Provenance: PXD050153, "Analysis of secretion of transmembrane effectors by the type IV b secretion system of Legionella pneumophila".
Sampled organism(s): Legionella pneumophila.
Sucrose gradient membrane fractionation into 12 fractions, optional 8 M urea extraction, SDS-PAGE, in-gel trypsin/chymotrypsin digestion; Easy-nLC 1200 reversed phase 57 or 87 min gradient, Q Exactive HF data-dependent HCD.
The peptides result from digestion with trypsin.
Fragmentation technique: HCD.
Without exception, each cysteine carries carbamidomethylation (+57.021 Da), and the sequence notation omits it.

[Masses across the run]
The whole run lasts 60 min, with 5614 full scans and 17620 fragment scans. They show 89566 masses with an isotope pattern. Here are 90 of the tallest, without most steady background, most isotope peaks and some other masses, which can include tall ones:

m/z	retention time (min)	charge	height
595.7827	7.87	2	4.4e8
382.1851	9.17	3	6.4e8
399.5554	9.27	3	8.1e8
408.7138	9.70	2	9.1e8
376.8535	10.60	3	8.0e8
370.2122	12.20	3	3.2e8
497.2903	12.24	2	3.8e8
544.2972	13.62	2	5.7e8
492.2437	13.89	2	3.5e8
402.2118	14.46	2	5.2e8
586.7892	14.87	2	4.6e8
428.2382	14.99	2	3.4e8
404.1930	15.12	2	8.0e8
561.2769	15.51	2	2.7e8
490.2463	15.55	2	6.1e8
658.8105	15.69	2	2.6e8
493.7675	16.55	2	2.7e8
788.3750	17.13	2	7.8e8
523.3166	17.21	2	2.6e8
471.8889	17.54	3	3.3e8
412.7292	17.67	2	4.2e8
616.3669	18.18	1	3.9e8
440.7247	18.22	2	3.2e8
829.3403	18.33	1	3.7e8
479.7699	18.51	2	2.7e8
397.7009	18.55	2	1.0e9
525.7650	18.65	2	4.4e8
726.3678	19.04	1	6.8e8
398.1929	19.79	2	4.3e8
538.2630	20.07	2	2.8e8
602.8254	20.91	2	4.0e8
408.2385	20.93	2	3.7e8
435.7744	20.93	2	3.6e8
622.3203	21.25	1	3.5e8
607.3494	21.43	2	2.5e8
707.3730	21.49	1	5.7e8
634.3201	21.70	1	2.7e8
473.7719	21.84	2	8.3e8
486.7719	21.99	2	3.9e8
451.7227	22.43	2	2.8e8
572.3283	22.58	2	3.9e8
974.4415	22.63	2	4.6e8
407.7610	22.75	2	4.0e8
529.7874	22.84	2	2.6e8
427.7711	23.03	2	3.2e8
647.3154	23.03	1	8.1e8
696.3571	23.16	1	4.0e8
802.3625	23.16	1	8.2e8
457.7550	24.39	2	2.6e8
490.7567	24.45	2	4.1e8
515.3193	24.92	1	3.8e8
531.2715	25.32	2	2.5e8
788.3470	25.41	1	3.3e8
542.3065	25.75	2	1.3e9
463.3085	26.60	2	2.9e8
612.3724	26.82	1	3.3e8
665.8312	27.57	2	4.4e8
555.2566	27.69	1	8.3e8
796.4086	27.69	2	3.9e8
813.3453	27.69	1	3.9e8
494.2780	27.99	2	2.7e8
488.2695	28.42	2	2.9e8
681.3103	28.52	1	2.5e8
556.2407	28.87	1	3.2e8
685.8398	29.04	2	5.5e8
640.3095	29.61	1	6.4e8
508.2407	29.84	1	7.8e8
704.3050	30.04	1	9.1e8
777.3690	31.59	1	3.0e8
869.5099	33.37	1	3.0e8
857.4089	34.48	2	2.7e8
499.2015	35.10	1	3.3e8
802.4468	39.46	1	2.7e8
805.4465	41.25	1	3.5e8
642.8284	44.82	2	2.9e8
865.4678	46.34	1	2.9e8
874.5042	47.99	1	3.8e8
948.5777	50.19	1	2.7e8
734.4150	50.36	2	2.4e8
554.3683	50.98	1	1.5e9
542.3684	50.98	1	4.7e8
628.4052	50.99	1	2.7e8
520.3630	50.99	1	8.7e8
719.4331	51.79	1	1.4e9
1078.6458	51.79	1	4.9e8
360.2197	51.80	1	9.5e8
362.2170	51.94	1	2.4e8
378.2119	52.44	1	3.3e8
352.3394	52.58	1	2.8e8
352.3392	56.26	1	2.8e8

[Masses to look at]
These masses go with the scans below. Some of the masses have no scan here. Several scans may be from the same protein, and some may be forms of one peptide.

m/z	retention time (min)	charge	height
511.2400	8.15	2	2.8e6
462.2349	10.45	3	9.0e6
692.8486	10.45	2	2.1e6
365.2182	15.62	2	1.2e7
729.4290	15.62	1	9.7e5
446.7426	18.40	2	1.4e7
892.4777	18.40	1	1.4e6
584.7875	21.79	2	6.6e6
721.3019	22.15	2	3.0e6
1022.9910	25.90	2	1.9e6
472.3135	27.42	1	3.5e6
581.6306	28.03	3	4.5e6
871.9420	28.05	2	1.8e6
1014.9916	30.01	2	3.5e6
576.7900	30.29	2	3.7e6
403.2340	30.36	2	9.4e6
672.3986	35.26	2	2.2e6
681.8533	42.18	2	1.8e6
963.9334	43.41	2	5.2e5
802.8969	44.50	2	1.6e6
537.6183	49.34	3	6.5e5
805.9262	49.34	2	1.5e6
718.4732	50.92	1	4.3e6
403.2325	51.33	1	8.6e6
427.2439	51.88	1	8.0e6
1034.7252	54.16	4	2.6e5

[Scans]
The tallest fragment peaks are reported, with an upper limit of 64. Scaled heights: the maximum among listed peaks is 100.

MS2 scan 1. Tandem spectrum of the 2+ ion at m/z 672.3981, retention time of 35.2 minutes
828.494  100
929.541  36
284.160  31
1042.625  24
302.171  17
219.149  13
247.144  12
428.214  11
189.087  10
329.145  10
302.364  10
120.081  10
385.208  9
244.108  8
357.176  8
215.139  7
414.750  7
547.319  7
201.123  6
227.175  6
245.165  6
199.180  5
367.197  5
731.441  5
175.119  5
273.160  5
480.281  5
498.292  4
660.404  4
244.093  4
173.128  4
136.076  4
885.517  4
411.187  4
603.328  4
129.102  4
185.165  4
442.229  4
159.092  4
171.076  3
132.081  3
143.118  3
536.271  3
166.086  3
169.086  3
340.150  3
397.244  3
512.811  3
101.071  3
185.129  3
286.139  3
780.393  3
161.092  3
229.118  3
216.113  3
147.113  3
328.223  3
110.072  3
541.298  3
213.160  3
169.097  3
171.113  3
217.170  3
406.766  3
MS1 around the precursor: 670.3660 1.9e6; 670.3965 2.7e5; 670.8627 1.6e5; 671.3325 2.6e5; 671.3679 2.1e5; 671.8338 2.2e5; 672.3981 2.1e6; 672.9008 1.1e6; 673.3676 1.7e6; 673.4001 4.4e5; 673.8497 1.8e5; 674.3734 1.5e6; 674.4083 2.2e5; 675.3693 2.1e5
Sequence: TSILTPAIATSIR [50%] or TSILTPALATSIR [50%]
The I/L forms fit the peaks equally well.
Source protein: Nitric oxide reductase (JBK99_06245, A0AAN5Q3D0)
Ion assignments for the first candidate: y(8) (828.494), y(9) (929.541), b(3)-H2O (284.160), y(10) (1042.625), b(3) (302.171), b(2) (189.087), internal LT (215.139), y(8)++ (414.750), y(5) (547.319), internal SI (201.123), internal IL (227.175), internal IL-CO (199.180), y(7) (731.441), y(1) (175.119), b(5)-H2O (498.292), y(6) (660.404), internal SI-CO (173.128), b(2)-H2O (171.076), b(4)-H2O (397.244), y(10)-H2O++ (512.811), internal AI (185.129), a(2) (161.092), internal ILT (328.223), internal PAIATS (541.298), internal PA (169.097)

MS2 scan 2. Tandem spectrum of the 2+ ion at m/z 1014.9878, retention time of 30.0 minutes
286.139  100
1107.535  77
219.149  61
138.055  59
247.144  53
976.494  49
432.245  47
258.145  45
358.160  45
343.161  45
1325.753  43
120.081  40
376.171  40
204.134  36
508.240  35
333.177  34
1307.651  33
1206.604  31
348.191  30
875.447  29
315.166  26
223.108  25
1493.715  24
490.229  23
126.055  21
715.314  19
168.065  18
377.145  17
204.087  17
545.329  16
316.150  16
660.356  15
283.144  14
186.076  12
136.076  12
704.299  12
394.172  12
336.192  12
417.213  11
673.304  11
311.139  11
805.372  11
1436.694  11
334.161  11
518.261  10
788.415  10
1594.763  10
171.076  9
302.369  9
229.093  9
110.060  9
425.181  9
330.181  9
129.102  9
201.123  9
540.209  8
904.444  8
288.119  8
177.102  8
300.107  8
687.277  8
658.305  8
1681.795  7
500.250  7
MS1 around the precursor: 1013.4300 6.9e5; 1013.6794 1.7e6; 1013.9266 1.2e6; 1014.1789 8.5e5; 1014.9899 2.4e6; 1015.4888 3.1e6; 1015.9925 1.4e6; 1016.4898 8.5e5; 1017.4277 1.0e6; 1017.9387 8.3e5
Sequence: FVTSTGETVMTSQDIVEGK [90%]
Source protein: Nitric oxide reductase (JBK99_06245, A0AAN5Q3D0)
Ion assignments: internal VEG (286.139), y(10) (1107.535), a(2) (219.149), b(2) (247.144), y(9) (976.494), y(4) (432.245), imm F (120.081), y(2) (204.134), y(3) (333.177), y(12) (1307.651), y(11) (1206.604), b(3) (348.191), y(8) (875.447), y(3)-H2O (315.166), y(14) (1493.715), y(5) (545.329), y(3)-NH3 (316.150), y(6) (660.356), b(4)-H2O (417.213), b(8)-H2O (805.372), y(13) (1436.694), b(5)-H2O (518.261), y(7) (788.415), y(15) (1594.763), b(3)-H2O (330.181), y(1)-H2O (129.102), internal VT (201.123), b(9)-H2O (904.444), internal TGE (288.119), y(16) (1681.795)

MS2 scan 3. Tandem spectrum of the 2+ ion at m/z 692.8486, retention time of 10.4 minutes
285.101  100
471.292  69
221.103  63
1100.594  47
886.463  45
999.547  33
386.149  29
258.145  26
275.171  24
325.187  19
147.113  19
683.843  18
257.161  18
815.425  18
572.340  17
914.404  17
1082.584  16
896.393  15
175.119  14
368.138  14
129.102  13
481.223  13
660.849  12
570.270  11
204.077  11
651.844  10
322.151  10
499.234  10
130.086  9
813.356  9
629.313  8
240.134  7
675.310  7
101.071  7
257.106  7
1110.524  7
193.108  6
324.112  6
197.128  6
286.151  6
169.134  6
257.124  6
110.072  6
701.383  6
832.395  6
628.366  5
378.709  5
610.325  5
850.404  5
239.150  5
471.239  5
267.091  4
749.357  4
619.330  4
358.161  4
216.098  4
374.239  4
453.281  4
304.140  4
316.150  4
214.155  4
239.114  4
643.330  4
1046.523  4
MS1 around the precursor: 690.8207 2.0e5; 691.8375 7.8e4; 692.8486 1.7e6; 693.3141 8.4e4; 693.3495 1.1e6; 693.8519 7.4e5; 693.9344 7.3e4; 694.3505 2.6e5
Sequence: M(ox)HTIANETPVQK [99%]
Source protein: Nitric oxide reductase (JBK99_06245, A0AAN5Q3D0)
Ion assignments: b(2) (285.101), y(4) (471.292), b(2)-CH4SO (221.103), y(10) (1100.594), y(8) (886.463), y(9) (999.547), b(3) (386.149), y(2)-NH3 (258.145), y(2) (275.171), internal PVQ (325.187), y(1) (147.113), precursor-H2O++ (683.843), y(2)-H2O (257.161), y(7) (815.425), y(5) (572.340), b(8) (914.404), y(10)-H2O (1082.584), b(8)-H2O (896.393), b(3)-H2O (368.138), y(1)-H2O (129.102), b(4)-H2O (481.223), precursor-CH4SO++ (660.849), b(5) (570.270), b(3)-CH4SO (322.151), b(4) (499.234), y(1)-NH3 (130.086), b(7) (813.356), imm Q (101.071), a(2) (257.106), b(10) (1110.524), internal PV (197.128), internal PV-CO (169.134), imm H (110.072), y(6) (701.383), y(11)-H2O++ (610.325), b(8)-CH4SO (850.404), a(4) (471.239), b(2)-H2O (267.091), b(7)-CH4SO (749.357), y(11)++ (619.330), y(3) (374.239), y(4)-H2O (453.281), internal HT (239.114), b(10)-CH4SO (1046.523)

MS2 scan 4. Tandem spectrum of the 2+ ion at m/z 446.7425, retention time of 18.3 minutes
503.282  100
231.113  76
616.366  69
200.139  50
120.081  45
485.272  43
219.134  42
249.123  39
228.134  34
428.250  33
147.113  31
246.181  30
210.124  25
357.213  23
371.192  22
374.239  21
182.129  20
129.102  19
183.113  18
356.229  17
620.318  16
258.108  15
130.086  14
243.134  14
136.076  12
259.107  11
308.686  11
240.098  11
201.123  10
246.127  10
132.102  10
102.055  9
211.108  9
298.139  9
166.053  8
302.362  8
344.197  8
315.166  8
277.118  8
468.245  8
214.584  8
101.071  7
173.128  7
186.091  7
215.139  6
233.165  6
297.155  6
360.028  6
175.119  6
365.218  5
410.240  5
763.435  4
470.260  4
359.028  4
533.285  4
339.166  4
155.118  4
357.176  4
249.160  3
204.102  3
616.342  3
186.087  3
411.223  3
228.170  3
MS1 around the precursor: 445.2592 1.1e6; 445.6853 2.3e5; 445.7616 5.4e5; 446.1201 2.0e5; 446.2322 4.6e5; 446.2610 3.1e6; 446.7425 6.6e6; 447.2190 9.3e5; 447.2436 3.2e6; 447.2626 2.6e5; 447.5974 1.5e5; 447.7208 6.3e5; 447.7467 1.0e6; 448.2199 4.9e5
Sequence: EFIEQVK [90%]
Ion assignments: y(4) (503.282), y(5) (616.366), internal QV-CO (200.139), imm F (120.081), y(4)-H2O (485.272), a(2) (249.123), internal QV (228.134), y(1) (147.113), y(2) (246.181), y(3)-NH3 (357.213), internal IEQ (371.192), y(3) (374.239), y(1)-H2O (129.102), y(3)-H2O (356.229), internal EQ (258.108), y(1)-NH3 (130.086), internal IE (243.134), b(2)-H2O (259.107), y(5)++ (308.686), internal EQ-H2O (240.098), a(1) (102.055), b(2) (277.118), imm Q (101.071), internal IE-CO (215.139), y(6) (763.435), internal IEQV (470.260), internal EQV-H2O (339.166), internal EQV (357.176), y(2)-H2O (228.170)

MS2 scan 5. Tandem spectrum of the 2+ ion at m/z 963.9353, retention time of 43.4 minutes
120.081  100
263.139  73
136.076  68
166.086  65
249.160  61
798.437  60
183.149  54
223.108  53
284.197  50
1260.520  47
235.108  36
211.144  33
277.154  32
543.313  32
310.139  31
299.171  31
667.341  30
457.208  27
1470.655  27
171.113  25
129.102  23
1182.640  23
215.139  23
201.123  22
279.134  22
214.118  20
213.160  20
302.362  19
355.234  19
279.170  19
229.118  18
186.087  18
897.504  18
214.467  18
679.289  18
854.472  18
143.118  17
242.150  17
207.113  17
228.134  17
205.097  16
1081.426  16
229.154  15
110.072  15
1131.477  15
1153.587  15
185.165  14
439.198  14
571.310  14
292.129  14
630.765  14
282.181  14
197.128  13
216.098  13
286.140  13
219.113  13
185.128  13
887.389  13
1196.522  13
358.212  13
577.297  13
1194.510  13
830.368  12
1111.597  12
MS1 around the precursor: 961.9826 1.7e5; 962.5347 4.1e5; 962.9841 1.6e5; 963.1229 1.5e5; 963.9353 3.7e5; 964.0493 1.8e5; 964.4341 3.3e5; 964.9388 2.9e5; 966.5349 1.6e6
Sequence: YLSDVDHGPM(ox)EPIFSGF [99%]
Source protein: Nitric oxide reductase (JBK99_06245, A0AAN5Q3D0)
Ion assignments: imm F (120.081), imm Y (136.076), y(1) (166.086), a(2) (249.160), y(2) (223.108), b(11) (1260.520), b(2) (277.154), y(3) (310.139), y(6) (667.341), y(4) (457.208), b(13) (1470.655), b(12)++ (679.289), y(2)-H2O (205.097), imm H (110.072), b(10) (1131.477), y(4)-H2O (439.198), y(3)-H2O (292.129), b(11)++ (630.765), b(8) (887.389), b(11)-CH4SO (1196.522), internal PIF (358.212), b(7) (830.368)

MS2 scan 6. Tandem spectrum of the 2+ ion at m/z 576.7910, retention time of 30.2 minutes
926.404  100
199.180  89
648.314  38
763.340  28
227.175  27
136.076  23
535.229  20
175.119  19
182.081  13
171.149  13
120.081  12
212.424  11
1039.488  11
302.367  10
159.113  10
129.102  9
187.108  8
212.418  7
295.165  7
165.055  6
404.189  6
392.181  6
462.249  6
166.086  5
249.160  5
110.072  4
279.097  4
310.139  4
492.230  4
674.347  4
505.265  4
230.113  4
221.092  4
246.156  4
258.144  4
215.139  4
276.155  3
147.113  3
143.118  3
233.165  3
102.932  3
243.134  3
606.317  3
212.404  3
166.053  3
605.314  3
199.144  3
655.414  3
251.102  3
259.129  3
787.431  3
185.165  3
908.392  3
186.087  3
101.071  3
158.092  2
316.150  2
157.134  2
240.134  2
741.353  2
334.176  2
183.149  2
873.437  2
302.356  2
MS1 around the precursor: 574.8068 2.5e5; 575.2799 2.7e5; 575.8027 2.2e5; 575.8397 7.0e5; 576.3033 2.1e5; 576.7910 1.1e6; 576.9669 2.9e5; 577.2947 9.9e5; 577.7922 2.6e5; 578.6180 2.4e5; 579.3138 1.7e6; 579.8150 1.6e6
Sequence: IIYDIMNDR [99%]
Source protein: Type IV pilus twitching motility protein PilT (JBJ86_13080, A0A130WW17)
Ion assignments: y(7) (926.404), a(2) (199.180), y(5) (648.314), y(6) (763.340), b(2) (227.175), imm Y (136.076), y(4) (535.229), y(1) (175.119), y(8) (1039.488), y(3) (404.189), internal IYD (392.181), internal YD (279.097), b(4) (505.265), internal YD-CO (251.102), y(7)-H2O (908.392), y(1)-NH3 (158.092), y(5)-NH3++ (316.150)

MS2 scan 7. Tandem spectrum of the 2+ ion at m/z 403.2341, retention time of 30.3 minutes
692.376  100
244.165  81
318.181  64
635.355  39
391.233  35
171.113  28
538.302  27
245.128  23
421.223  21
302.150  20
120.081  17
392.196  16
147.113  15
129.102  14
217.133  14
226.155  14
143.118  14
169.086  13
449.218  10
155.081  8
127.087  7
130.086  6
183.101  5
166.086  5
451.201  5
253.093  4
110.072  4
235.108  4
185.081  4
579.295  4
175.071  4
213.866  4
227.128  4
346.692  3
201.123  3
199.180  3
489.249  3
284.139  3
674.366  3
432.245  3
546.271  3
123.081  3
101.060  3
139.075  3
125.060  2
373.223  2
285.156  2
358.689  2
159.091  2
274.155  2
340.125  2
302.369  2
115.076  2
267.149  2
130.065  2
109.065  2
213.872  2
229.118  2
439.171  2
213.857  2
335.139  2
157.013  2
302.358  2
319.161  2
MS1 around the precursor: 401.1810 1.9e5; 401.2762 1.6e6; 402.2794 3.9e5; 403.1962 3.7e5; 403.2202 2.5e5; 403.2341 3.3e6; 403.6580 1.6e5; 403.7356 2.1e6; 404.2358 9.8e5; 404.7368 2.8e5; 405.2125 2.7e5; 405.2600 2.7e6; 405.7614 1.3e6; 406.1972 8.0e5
Sequence: IGPFFPK [99%]
Source protein: Nitric oxide reductase (JBK99_06245, A0AAN5Q3D0)
Ion assignments: y(6) (692.376), y(2) (244.165), y(5)++ (318.181), y(5) (635.355), y(3) (391.233), b(2) (171.113), y(4) (538.302), internal PF (245.128), internal GPF (302.150), imm F (120.081), internal PFF (392.196), y(1) (147.113), y(1)-H2O (129.102), internal PF-CO (217.133), y(2)-H2O (226.155), a(2) (143.118), internal GPFF (449.218), internal GP (155.081), internal GP-CO (127.087), y(1)-NH3 (130.086), y(6)++ (346.692), internal PFFP (489.249), y(3)-H2O (373.223)

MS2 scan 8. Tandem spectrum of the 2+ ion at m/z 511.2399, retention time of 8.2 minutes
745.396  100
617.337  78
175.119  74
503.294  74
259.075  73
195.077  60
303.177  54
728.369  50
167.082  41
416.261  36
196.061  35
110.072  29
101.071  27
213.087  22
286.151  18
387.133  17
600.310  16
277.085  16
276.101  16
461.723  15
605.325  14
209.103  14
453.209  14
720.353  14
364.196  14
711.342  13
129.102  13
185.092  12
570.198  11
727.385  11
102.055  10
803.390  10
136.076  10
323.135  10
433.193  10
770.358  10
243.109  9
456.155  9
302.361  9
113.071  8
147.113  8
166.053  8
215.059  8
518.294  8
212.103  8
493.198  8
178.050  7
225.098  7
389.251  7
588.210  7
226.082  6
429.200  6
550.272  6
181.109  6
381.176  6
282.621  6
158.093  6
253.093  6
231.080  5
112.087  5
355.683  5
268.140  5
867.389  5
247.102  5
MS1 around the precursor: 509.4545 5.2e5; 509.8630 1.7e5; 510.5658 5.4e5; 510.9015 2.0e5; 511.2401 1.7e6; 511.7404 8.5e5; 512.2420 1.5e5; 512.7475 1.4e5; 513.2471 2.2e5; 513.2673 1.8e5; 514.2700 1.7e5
Sequence: EM(ox)QNSLQR [99%]
Source protein: Nitric oxide reductase (JBK99_06245, A0AAN5Q3D0)
Ion assignments: y(6) (745.396), y(5) (617.337), y(1) (175.119), y(4) (503.294), b(2)-H2O (259.075), y(2) (303.177), y(6)-NH3 (728.369), y(3) (416.261), imm Q (101.071), b(2)-CH4SO (213.087), y(2)-NH3 (286.151), b(3)-H2O (387.133), y(5)-NH3 (600.310), b(2) (277.085), internal M(ox)Q (276.101), y(6)-H2O++ (364.196), y(6)-H2O (727.385), a(1) (102.055), internal QN (243.109), b(5)-H2O (588.210), y(1)-NH3 (158.093), imm R-NH3 (112.087)

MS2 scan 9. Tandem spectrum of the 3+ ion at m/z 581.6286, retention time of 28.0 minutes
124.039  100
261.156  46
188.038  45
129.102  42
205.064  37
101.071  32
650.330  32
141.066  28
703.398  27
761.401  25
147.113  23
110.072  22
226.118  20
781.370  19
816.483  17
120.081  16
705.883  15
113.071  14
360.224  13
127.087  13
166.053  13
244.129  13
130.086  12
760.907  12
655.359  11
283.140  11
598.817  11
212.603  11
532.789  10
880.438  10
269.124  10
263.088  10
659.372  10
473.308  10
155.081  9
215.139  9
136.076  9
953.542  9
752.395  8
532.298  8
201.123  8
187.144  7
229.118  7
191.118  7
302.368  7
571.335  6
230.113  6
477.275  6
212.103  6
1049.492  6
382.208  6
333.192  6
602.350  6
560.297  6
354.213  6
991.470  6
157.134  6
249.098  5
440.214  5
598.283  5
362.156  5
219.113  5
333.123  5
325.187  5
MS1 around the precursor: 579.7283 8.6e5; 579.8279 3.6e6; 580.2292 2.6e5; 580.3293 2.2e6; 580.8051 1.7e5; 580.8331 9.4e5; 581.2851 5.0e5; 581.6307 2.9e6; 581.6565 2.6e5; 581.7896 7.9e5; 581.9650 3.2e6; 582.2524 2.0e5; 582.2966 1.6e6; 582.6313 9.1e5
Sequence: GM(ox)QTLDQHLTELVNK [99%]
Source protein: Type IV pilus twitching motility protein PilT (JBJ86_13080, A0A130WW17)
Ion assignments: y(2) (261.156), y(1)-H2O (129.102), b(2) (205.064), imm Q (101.071), b(2)-CH4SO (141.066), y(6) (703.398), y(13)-NH3++ (761.401), y(1) (147.113), imm H (110.072), y(7) (816.483), y(12)++ (705.883), y(3) (360.224), y(2)-NH3 (244.129), y(1)-NH3 (130.086), y(13)-H2O++ (760.907), y(11)++ (655.359), y(10)++ (598.817), y(9)-NH3++ (532.789), b(3)-CH4SO (269.124), y(4) (473.308), y(8) (953.542), y(9)-H2O++ (532.298), y(8)++ (477.275), y(5) (602.350), precursor-CH4SO+++ (560.297), b(6)-CH4SO (598.283), b(3) (333.123)

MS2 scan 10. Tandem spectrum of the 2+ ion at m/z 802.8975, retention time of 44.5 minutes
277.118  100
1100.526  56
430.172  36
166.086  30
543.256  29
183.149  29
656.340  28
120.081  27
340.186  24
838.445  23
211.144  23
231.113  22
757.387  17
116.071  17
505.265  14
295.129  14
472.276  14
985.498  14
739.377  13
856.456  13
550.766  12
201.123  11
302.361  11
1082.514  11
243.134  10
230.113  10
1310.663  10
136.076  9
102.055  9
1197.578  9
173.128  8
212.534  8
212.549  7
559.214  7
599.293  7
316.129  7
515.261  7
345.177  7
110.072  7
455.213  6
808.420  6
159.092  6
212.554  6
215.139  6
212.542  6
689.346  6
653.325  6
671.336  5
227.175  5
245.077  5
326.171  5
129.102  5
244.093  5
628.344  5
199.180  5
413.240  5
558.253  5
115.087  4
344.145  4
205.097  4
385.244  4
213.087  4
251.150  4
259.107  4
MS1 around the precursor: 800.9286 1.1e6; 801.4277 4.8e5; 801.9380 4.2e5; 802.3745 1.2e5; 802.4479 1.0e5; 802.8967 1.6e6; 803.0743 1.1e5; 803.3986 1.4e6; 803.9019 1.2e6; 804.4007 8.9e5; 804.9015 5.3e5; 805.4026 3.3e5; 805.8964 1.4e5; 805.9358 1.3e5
Sequence: YEHILTVEDPIEF [99%]
Source protein: Type IV pilus twitching motility protein PilT (JBJ86_13080, A0A130WW17)
Ion assignments: y(2)-H2O (277.118), b(9) (1100.526), b(3) (430.172), y(1) (166.086), b(4) (543.256), internal PI-CO (183.149), b(5) (656.340), imm F (120.081), internal PIE (340.186), b(7)-H2O (838.445), internal PI (211.144), b(6) (757.387), y(4) (505.265), y(2) (295.129), b(8) (985.498), b(6)-H2O (739.377), b(7) (856.456), b(9)++ (550.766), internal TV (201.123), b(9)-H2O (1082.514), internal IE (243.134), b(11) (1310.663), imm Y (136.076), imm E (102.055), b(10) (1197.578), internal TV-CO (173.128), b(10)++ (599.293), a(4) (515.261), imm H (110.072), internal EDPI (455.213), internal LT (215.139), internal IL (227.175), internal ED (245.077), internal DPI (326.171), a(5) (628.344), internal IL-CO (199.180), internal VED (344.145), internal DP (213.087), internal HI (251.150)

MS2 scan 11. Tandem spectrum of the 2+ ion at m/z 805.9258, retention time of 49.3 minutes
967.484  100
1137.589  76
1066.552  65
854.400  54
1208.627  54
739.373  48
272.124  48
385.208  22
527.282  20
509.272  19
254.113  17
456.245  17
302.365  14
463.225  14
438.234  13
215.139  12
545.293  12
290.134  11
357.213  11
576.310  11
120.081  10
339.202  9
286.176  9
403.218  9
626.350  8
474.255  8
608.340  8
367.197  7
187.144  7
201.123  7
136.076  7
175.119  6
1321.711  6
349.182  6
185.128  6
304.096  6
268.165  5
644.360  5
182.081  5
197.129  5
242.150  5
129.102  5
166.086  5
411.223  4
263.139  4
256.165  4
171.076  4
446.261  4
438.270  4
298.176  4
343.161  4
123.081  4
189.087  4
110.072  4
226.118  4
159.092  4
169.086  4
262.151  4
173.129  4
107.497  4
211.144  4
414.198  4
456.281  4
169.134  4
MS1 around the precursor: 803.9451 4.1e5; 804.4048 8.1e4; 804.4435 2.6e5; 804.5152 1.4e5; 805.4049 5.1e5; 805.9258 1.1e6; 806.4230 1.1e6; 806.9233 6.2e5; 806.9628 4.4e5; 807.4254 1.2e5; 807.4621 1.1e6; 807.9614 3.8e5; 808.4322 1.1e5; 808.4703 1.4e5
Sequence: STTLAAVIDYINSSR [99%]
Source protein: Type IV pilus twitching motility protein PilT (JBJ86_13080, A0A130WW17)
Ion assignments: y(8) (967.484), y(10) (1137.589), y(9) (1066.552), y(7) (854.400), y(11) (1208.627), y(6) (739.373), b(3)-H2O (272.124), b(4)-H2O (385.208), b(6)-H2O (527.282), b(5)-H2O (456.245), y(4) (463.225), internal TL (215.139), b(6) (545.293), b(3) (290.134), internal TLAA (357.213), y(5) (576.310), internal TLA (286.176), b(4) (403.218), b(7)-H2O (626.350), b(5) (474.255), internal TL-CO (187.144), imm Y (136.076), y(1) (175.119), y(12) (1321.711), y(3) (349.182), internal LA (185.128), internal TLA-H2O (268.165), b(7) (644.360), internal TL-H2O (197.129), internal AAV (242.150), internal LAA (256.165), b(2)-H2O (171.076), a(5) (446.261), b(2) (189.087), y(2) (262.151)

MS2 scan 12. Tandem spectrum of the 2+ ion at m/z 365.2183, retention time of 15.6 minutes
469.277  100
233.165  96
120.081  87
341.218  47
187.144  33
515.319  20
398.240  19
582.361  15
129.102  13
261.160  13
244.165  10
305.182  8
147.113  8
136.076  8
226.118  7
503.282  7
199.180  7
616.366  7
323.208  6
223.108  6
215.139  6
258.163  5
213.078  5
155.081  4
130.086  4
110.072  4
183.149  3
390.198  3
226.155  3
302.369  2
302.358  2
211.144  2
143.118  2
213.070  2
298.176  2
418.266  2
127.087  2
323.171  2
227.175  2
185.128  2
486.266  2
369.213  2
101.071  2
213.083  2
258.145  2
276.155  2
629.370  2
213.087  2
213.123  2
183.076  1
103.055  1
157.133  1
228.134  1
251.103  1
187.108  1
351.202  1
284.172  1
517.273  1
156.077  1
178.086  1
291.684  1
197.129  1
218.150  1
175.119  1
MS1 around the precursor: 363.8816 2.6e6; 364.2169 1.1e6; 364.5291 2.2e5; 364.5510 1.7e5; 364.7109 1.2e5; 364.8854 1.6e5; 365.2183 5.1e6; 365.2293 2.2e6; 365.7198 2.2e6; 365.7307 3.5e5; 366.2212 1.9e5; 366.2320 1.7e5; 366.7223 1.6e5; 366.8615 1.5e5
Sequence: FIAGPPK [99%]
Source protein: Nitric oxide reductase (JBK99_06245, A0AAN5Q3D0)
Ion assignments: y(5) (469.277), a(2) (233.165), imm F (120.081), y(3) (341.218), y(4) (398.240), y(6) (582.361), y(1)-H2O (129.102), b(2) (261.160), y(2) (244.165), y(1) (147.113), internal AGP (226.118), y(3)-H2O (323.208), internal GP (155.081), y(1)-NH3 (130.086), y(2)-H2O (226.155), internal GP-CO (127.087), internal AGPP (323.171), internal IA (185.128), b(5) (486.266), internal IA-CO (157.133), y(6)++ (291.684)

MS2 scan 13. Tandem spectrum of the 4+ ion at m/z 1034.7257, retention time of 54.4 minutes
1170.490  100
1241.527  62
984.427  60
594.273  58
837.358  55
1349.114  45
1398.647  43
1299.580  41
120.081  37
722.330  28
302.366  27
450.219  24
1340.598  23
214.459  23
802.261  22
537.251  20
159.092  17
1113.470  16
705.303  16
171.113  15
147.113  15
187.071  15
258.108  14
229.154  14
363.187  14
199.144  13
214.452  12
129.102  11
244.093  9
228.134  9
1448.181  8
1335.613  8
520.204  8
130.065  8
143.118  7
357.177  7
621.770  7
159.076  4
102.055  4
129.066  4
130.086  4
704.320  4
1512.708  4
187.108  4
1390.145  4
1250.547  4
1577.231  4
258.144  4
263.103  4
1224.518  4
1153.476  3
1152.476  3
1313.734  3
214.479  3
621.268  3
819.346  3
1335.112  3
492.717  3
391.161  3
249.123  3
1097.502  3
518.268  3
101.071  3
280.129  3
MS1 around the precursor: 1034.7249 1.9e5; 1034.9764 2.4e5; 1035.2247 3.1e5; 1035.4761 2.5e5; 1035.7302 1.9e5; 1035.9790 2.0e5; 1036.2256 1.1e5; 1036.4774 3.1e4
Sequence: no reliable match

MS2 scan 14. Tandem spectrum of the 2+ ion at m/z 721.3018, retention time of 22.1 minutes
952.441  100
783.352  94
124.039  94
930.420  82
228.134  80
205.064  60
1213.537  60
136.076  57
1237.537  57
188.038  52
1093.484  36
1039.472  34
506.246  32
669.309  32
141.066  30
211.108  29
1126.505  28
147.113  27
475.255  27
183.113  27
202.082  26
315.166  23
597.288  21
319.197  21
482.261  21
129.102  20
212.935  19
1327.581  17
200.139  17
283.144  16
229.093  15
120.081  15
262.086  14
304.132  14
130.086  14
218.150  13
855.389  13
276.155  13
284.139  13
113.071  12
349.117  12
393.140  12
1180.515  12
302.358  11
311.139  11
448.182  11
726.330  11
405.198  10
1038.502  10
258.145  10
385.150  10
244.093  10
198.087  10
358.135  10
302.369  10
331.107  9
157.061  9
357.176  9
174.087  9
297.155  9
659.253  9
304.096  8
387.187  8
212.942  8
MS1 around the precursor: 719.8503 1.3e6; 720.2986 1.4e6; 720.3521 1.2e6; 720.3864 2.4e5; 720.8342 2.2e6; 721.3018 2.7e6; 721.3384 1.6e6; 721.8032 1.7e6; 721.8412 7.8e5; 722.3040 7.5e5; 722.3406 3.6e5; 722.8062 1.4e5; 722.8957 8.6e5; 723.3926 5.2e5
Sequence: GM(ox)GSYFGEDYTAK [99%]
Source protein: Nitric oxide reductase (JBK99_06245, A0AAN5Q3D0)
Ion assignments: y(7) (783.352), y(8) (930.420), b(2) (205.064), imm Y (136.076), y(11) (1237.537), y(9) (1093.484), b(2)-CH4SO (141.066), y(1) (147.113), y(5) (597.288), y(3) (319.197), y(4) (482.261), y(1)-H2O (129.102), y(2)-H2O (200.139), imm F (120.081), b(3) (262.086), y(1)-NH3 (130.086), y(2) (218.150), b(4) (349.117), y(10) (1180.515), b(5)-CH4SO (448.182), y(6) (726.330), b(3)-CH4SO (198.087), b(4)-H2O (331.107), b(6) (659.253)

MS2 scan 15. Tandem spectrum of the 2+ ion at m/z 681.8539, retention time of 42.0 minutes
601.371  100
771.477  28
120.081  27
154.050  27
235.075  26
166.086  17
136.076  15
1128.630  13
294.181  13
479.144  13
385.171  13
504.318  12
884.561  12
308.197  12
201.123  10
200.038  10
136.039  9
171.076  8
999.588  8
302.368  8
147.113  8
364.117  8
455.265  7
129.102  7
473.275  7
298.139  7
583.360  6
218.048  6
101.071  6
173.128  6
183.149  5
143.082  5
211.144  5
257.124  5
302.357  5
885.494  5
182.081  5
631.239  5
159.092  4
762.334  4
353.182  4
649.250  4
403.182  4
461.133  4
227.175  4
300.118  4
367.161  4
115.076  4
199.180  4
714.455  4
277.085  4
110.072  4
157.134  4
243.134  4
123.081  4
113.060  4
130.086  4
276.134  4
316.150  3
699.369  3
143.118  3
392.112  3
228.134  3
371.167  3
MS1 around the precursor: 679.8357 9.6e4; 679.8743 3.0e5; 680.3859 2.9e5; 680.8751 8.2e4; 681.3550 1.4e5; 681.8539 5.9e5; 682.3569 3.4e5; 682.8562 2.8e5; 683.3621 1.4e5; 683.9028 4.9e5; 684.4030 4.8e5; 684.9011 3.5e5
Sequence: SM(ox)EDLGLPPIFK [99%]
Source protein: Type IV pilus twitching motility protein PilT (JBJ86_13080, A0A130WW17)
Ion assignments: y(5) (601.371), y(7) (771.477), imm F (120.081), b(2) (235.075), y(10) (1128.630), y(2) (294.181), b(4) (479.144), y(4) (504.318), y(8) (884.561), internal LPP (308.197), b(2)-CH4SO (171.076), y(9) (999.588), y(1) (147.113), b(3) (364.117), internal PPIF (455.265), y(1)-H2O (129.102), internal LP-CO (183.149), internal LP (211.144), b(6)-H2O (631.239), b(7) (762.334), b(6) (649.250), b(4)-H2O (461.133), b(3)-CH4SO (300.118), y(6) (714.455), internal M(ox)E (277.085), y(1)-NH3 (130.086), internal M(ox)ED (392.112)

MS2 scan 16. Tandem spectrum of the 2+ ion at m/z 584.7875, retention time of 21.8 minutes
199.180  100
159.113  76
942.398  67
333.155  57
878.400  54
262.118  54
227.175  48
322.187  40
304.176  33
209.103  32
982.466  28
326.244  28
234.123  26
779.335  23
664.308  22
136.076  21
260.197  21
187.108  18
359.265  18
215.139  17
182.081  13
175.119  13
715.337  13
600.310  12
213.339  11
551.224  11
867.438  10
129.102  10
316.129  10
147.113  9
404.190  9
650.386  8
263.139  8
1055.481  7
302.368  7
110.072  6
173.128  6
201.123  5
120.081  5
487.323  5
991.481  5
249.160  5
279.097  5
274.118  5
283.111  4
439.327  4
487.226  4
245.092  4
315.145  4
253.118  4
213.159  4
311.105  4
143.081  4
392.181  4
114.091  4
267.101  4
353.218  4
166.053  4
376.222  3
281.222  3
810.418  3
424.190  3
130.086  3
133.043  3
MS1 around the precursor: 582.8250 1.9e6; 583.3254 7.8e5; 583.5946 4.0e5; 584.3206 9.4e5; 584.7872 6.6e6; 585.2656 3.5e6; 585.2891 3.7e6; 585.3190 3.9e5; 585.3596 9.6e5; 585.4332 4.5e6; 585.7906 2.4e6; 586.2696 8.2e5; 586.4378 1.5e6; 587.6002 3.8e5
Compared with scan 6, the neutral mass is about 15.99 Da heavier. Recurring here: scan 6's b(2), y(1) and y(3). Shifted by that mass: that scan's y(4) to 551.224, y(5) to 664.308, y(6) to 779.335, y(7) to 942.398, y(8) to 1055.481.
Sequence: IIYDIM(ox)NDR [99%]
Source protein: Type IV pilus twitching motility protein PilT (JBJ86_13080, A0A130WW17)
Ion assignments: a(2) (199.180), y(7) (942.398), y(7)-CH4SO (878.400), b(2) (227.175), y(6) (779.335), y(5) (664.308), imm Y (136.076), y(1) (175.119), y(6)-CH4SO (715.337), y(5)-CH4SO (600.310), y(4) (551.224), y(3) (404.190), y(8) (1055.481), y(8)-CH4SO (991.481), y(4)-CH4SO (487.226), internal IYD (392.181)

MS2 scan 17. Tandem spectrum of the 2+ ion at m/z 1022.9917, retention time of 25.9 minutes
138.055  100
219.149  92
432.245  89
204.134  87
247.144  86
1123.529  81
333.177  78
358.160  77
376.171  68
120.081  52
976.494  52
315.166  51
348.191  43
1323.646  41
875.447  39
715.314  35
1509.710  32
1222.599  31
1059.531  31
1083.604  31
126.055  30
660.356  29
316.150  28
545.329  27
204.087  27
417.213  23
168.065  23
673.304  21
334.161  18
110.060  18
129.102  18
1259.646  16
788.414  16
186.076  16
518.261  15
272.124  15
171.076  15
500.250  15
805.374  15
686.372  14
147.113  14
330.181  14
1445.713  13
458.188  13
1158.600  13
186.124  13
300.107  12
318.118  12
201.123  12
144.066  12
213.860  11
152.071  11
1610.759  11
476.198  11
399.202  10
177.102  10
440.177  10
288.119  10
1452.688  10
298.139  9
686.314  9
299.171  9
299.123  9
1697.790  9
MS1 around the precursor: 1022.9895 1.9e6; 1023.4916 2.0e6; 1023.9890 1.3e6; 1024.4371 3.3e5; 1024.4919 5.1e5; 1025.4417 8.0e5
Against scan 2, this peptide measures about 16.01 Da heavier. Shared peaks include that scan's y(2), y(3), y(4), y(5), y(6), y(7), y(8) and y(9). Shifted by that mass: scan 2's y(10) to 1123.529, y(11) to 1222.599, y(12) to 1323.646, y(13) to 1452.688, y(14) to 1509.710.
Sequence: FVTSTGETVM(ox)TSQDIVEGK [99%]
Source protein: Nitric oxide reductase (JBK99_06245, A0AAN5Q3D0)
Ion assignments: a(2) (219.149), y(4) (432.245), y(2) (204.134), b(2) (247.144), y(10) (1123.529), y(3) (333.177), imm F (120.081), y(9) (976.494), y(3)-H2O (315.166), b(3) (348.191), y(12) (1323.646), y(8) (875.447), y(14) (1509.710), y(11) (1222.599), y(10)-CH4SO (1059.531), y(6) (660.356), y(3)-NH3 (316.150), y(5) (545.329), b(4)-H2O (417.213), y(1)-H2O (129.102), y(12)-CH4SO (1259.646), y(7) (788.414), b(5)-H2O (518.261), b(8)-H2O (805.374), y(1) (147.113), b(3)-H2O (330.181), y(14)-CH4SO (1445.713), y(11)-CH4SO (1158.600), y(2)-H2O (186.124), internal VT (201.123), y(15) (1610.759), internal TGE (288.119), y(13) (1452.688), y(16) (1697.790)

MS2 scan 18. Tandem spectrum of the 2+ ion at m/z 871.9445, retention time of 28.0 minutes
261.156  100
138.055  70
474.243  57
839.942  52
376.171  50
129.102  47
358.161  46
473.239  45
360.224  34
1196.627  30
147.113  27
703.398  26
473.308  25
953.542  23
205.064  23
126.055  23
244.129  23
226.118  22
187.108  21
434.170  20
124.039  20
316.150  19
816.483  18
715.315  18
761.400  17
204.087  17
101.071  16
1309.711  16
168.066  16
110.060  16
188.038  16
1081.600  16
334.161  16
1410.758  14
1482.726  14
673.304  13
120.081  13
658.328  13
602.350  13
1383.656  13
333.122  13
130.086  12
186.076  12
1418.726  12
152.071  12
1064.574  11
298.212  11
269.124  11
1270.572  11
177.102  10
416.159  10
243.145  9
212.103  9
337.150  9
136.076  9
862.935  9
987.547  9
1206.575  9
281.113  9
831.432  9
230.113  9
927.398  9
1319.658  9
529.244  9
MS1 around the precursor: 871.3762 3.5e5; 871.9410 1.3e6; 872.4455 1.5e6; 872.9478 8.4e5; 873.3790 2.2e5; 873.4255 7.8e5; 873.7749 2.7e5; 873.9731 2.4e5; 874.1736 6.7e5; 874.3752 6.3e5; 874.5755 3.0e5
The same neutral mass as scan 9, at another charge and at about the same time. Shared peaks include that scan's y(1), y(2), y(3), y(4), y(5), y(6), y(7) and y(8).
Sequence: GM(ox)QTLDQHLTELVNK [99%]
Source protein: Type IV pilus twitching motility protein PilT (JBJ86_13080, A0A130WW17)
Ion assignments: y(2) (261.156), precursor-CH4SO++ (839.942), y(1)-H2O (129.102), y(3) (360.224), y(10) (1196.627), y(1) (147.113), y(6) (703.398), y(4) (473.308), y(8) (953.542), b(2) (205.064), y(2)-NH3 (244.129), b(4) (434.170), y(7) (816.483), y(13)-NH3++ (761.400), imm Q (101.071), y(11) (1309.711), y(9) (1081.600), y(12) (1410.758), b(13) (1482.726), y(5) (602.350), b(12) (1383.656), b(3) (333.122), y(1)-NH3 (130.086), b(13)-CH4SO (1418.726), y(9)-NH3 (1064.574), b(3)-CH4SO (269.124), b(11) (1270.572), b(4)-H2O (416.159), y(2)-H2O (243.145), internal QT-H2O (212.103), precursor-H2O++ (862.935), b(11)-CH4SO (1206.575), internal QT (230.113), b(8) (927.398), b(12)-CH4SO (1319.658), b(5)-H2O (529.244)

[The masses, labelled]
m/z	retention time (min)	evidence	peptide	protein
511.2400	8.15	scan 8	EM(ox)QNSLQR	Nitric oxide reductase (A0AAN5Q3D0)
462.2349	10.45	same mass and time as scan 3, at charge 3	M(ox)HTIANETPVQK	Nitric oxide reductase (A0AAN5Q3D0)
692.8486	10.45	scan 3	M(ox)HTIANETPVQK	Nitric oxide reductase (A0AAN5Q3D0)
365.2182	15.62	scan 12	FIAGPPK	Nitric oxide reductase (A0AAN5Q3D0)
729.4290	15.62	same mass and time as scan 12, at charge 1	FIAGPPK	Nitric oxide reductase (A0AAN5Q3D0)
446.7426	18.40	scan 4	EFIEQVK	-
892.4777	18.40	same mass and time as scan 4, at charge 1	EFIEQVK	-
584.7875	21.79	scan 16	IIYDIM(ox)NDR	Type IV pilus twitching motility protein PilT (A0A130WW17)
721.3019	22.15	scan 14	GM(ox)GSYFGEDYTAK	Nitric oxide reductase (A0AAN5Q3D0)
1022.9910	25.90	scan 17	FVTSTGETVM(ox)TSQDIVEGK	Nitric oxide reductase (A0AAN5Q3D0)
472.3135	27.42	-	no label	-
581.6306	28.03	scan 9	GM(ox)QTLDQHLTELVNK	Type IV pilus twitching motility protein PilT (A0A130WW17)
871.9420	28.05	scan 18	GM(ox)QTLDQHLTELVNK	Type IV pilus twitching motility protein PilT (A0A130WW17)
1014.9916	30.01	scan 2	FVTSTGETVMTSQDIVEGK	Nitric oxide reductase (A0AAN5Q3D0)
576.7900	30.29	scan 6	IIYDIMNDR	Type IV pilus twitching motility protein PilT (A0A130WW17)
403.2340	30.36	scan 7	IGPFFPK	Nitric oxide reductase (A0AAN5Q3D0)
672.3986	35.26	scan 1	TSILTPAIATSIR (I or L uncertain)	Nitric oxide reductase (A0AAN5Q3D0)
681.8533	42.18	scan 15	SM(ox)EDLGLPPIFK	Type IV pilus twitching motility protein PilT (A0A130WW17)
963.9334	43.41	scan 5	YLSDVDHGPM(ox)EPIFSGF	Nitric oxide reductase (A0AAN5Q3D0)
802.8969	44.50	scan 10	YEHILTVEDPIEF	Type IV pilus twitching motility protein PilT (A0A130WW17)
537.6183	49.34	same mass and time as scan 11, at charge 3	STTLAAVIDYINSSR	Type IV pilus twitching motility protein PilT (A0A130WW17)
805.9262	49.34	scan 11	STTLAAVIDYINSSR	Type IV pilus twitching motility protein PilT (A0A130WW17)
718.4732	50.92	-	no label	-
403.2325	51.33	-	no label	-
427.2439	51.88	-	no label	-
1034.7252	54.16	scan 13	no label	-

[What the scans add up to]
- Scans 1, 2, 3, 5, 7, 8, 12, 14 and 17: 8 peptides of Nitric oxide reductase (JBK99_06245, A0AAN5Q3D0). These scans cover residues 23-34, 78-96, 112-124, 160-167, 174-186, 284-300, 777-783 and 790-796 of its 802 residues.
- Scans 6, 9, 10, 11, 15, 16 and 18: 5 peptides of Type IV pilus twitching motility protein PilT (JBJ86_13080, A0A130WW17). These scans cover residues 50-58, 105-116, 137-164 and 312-326 of its 344 residues.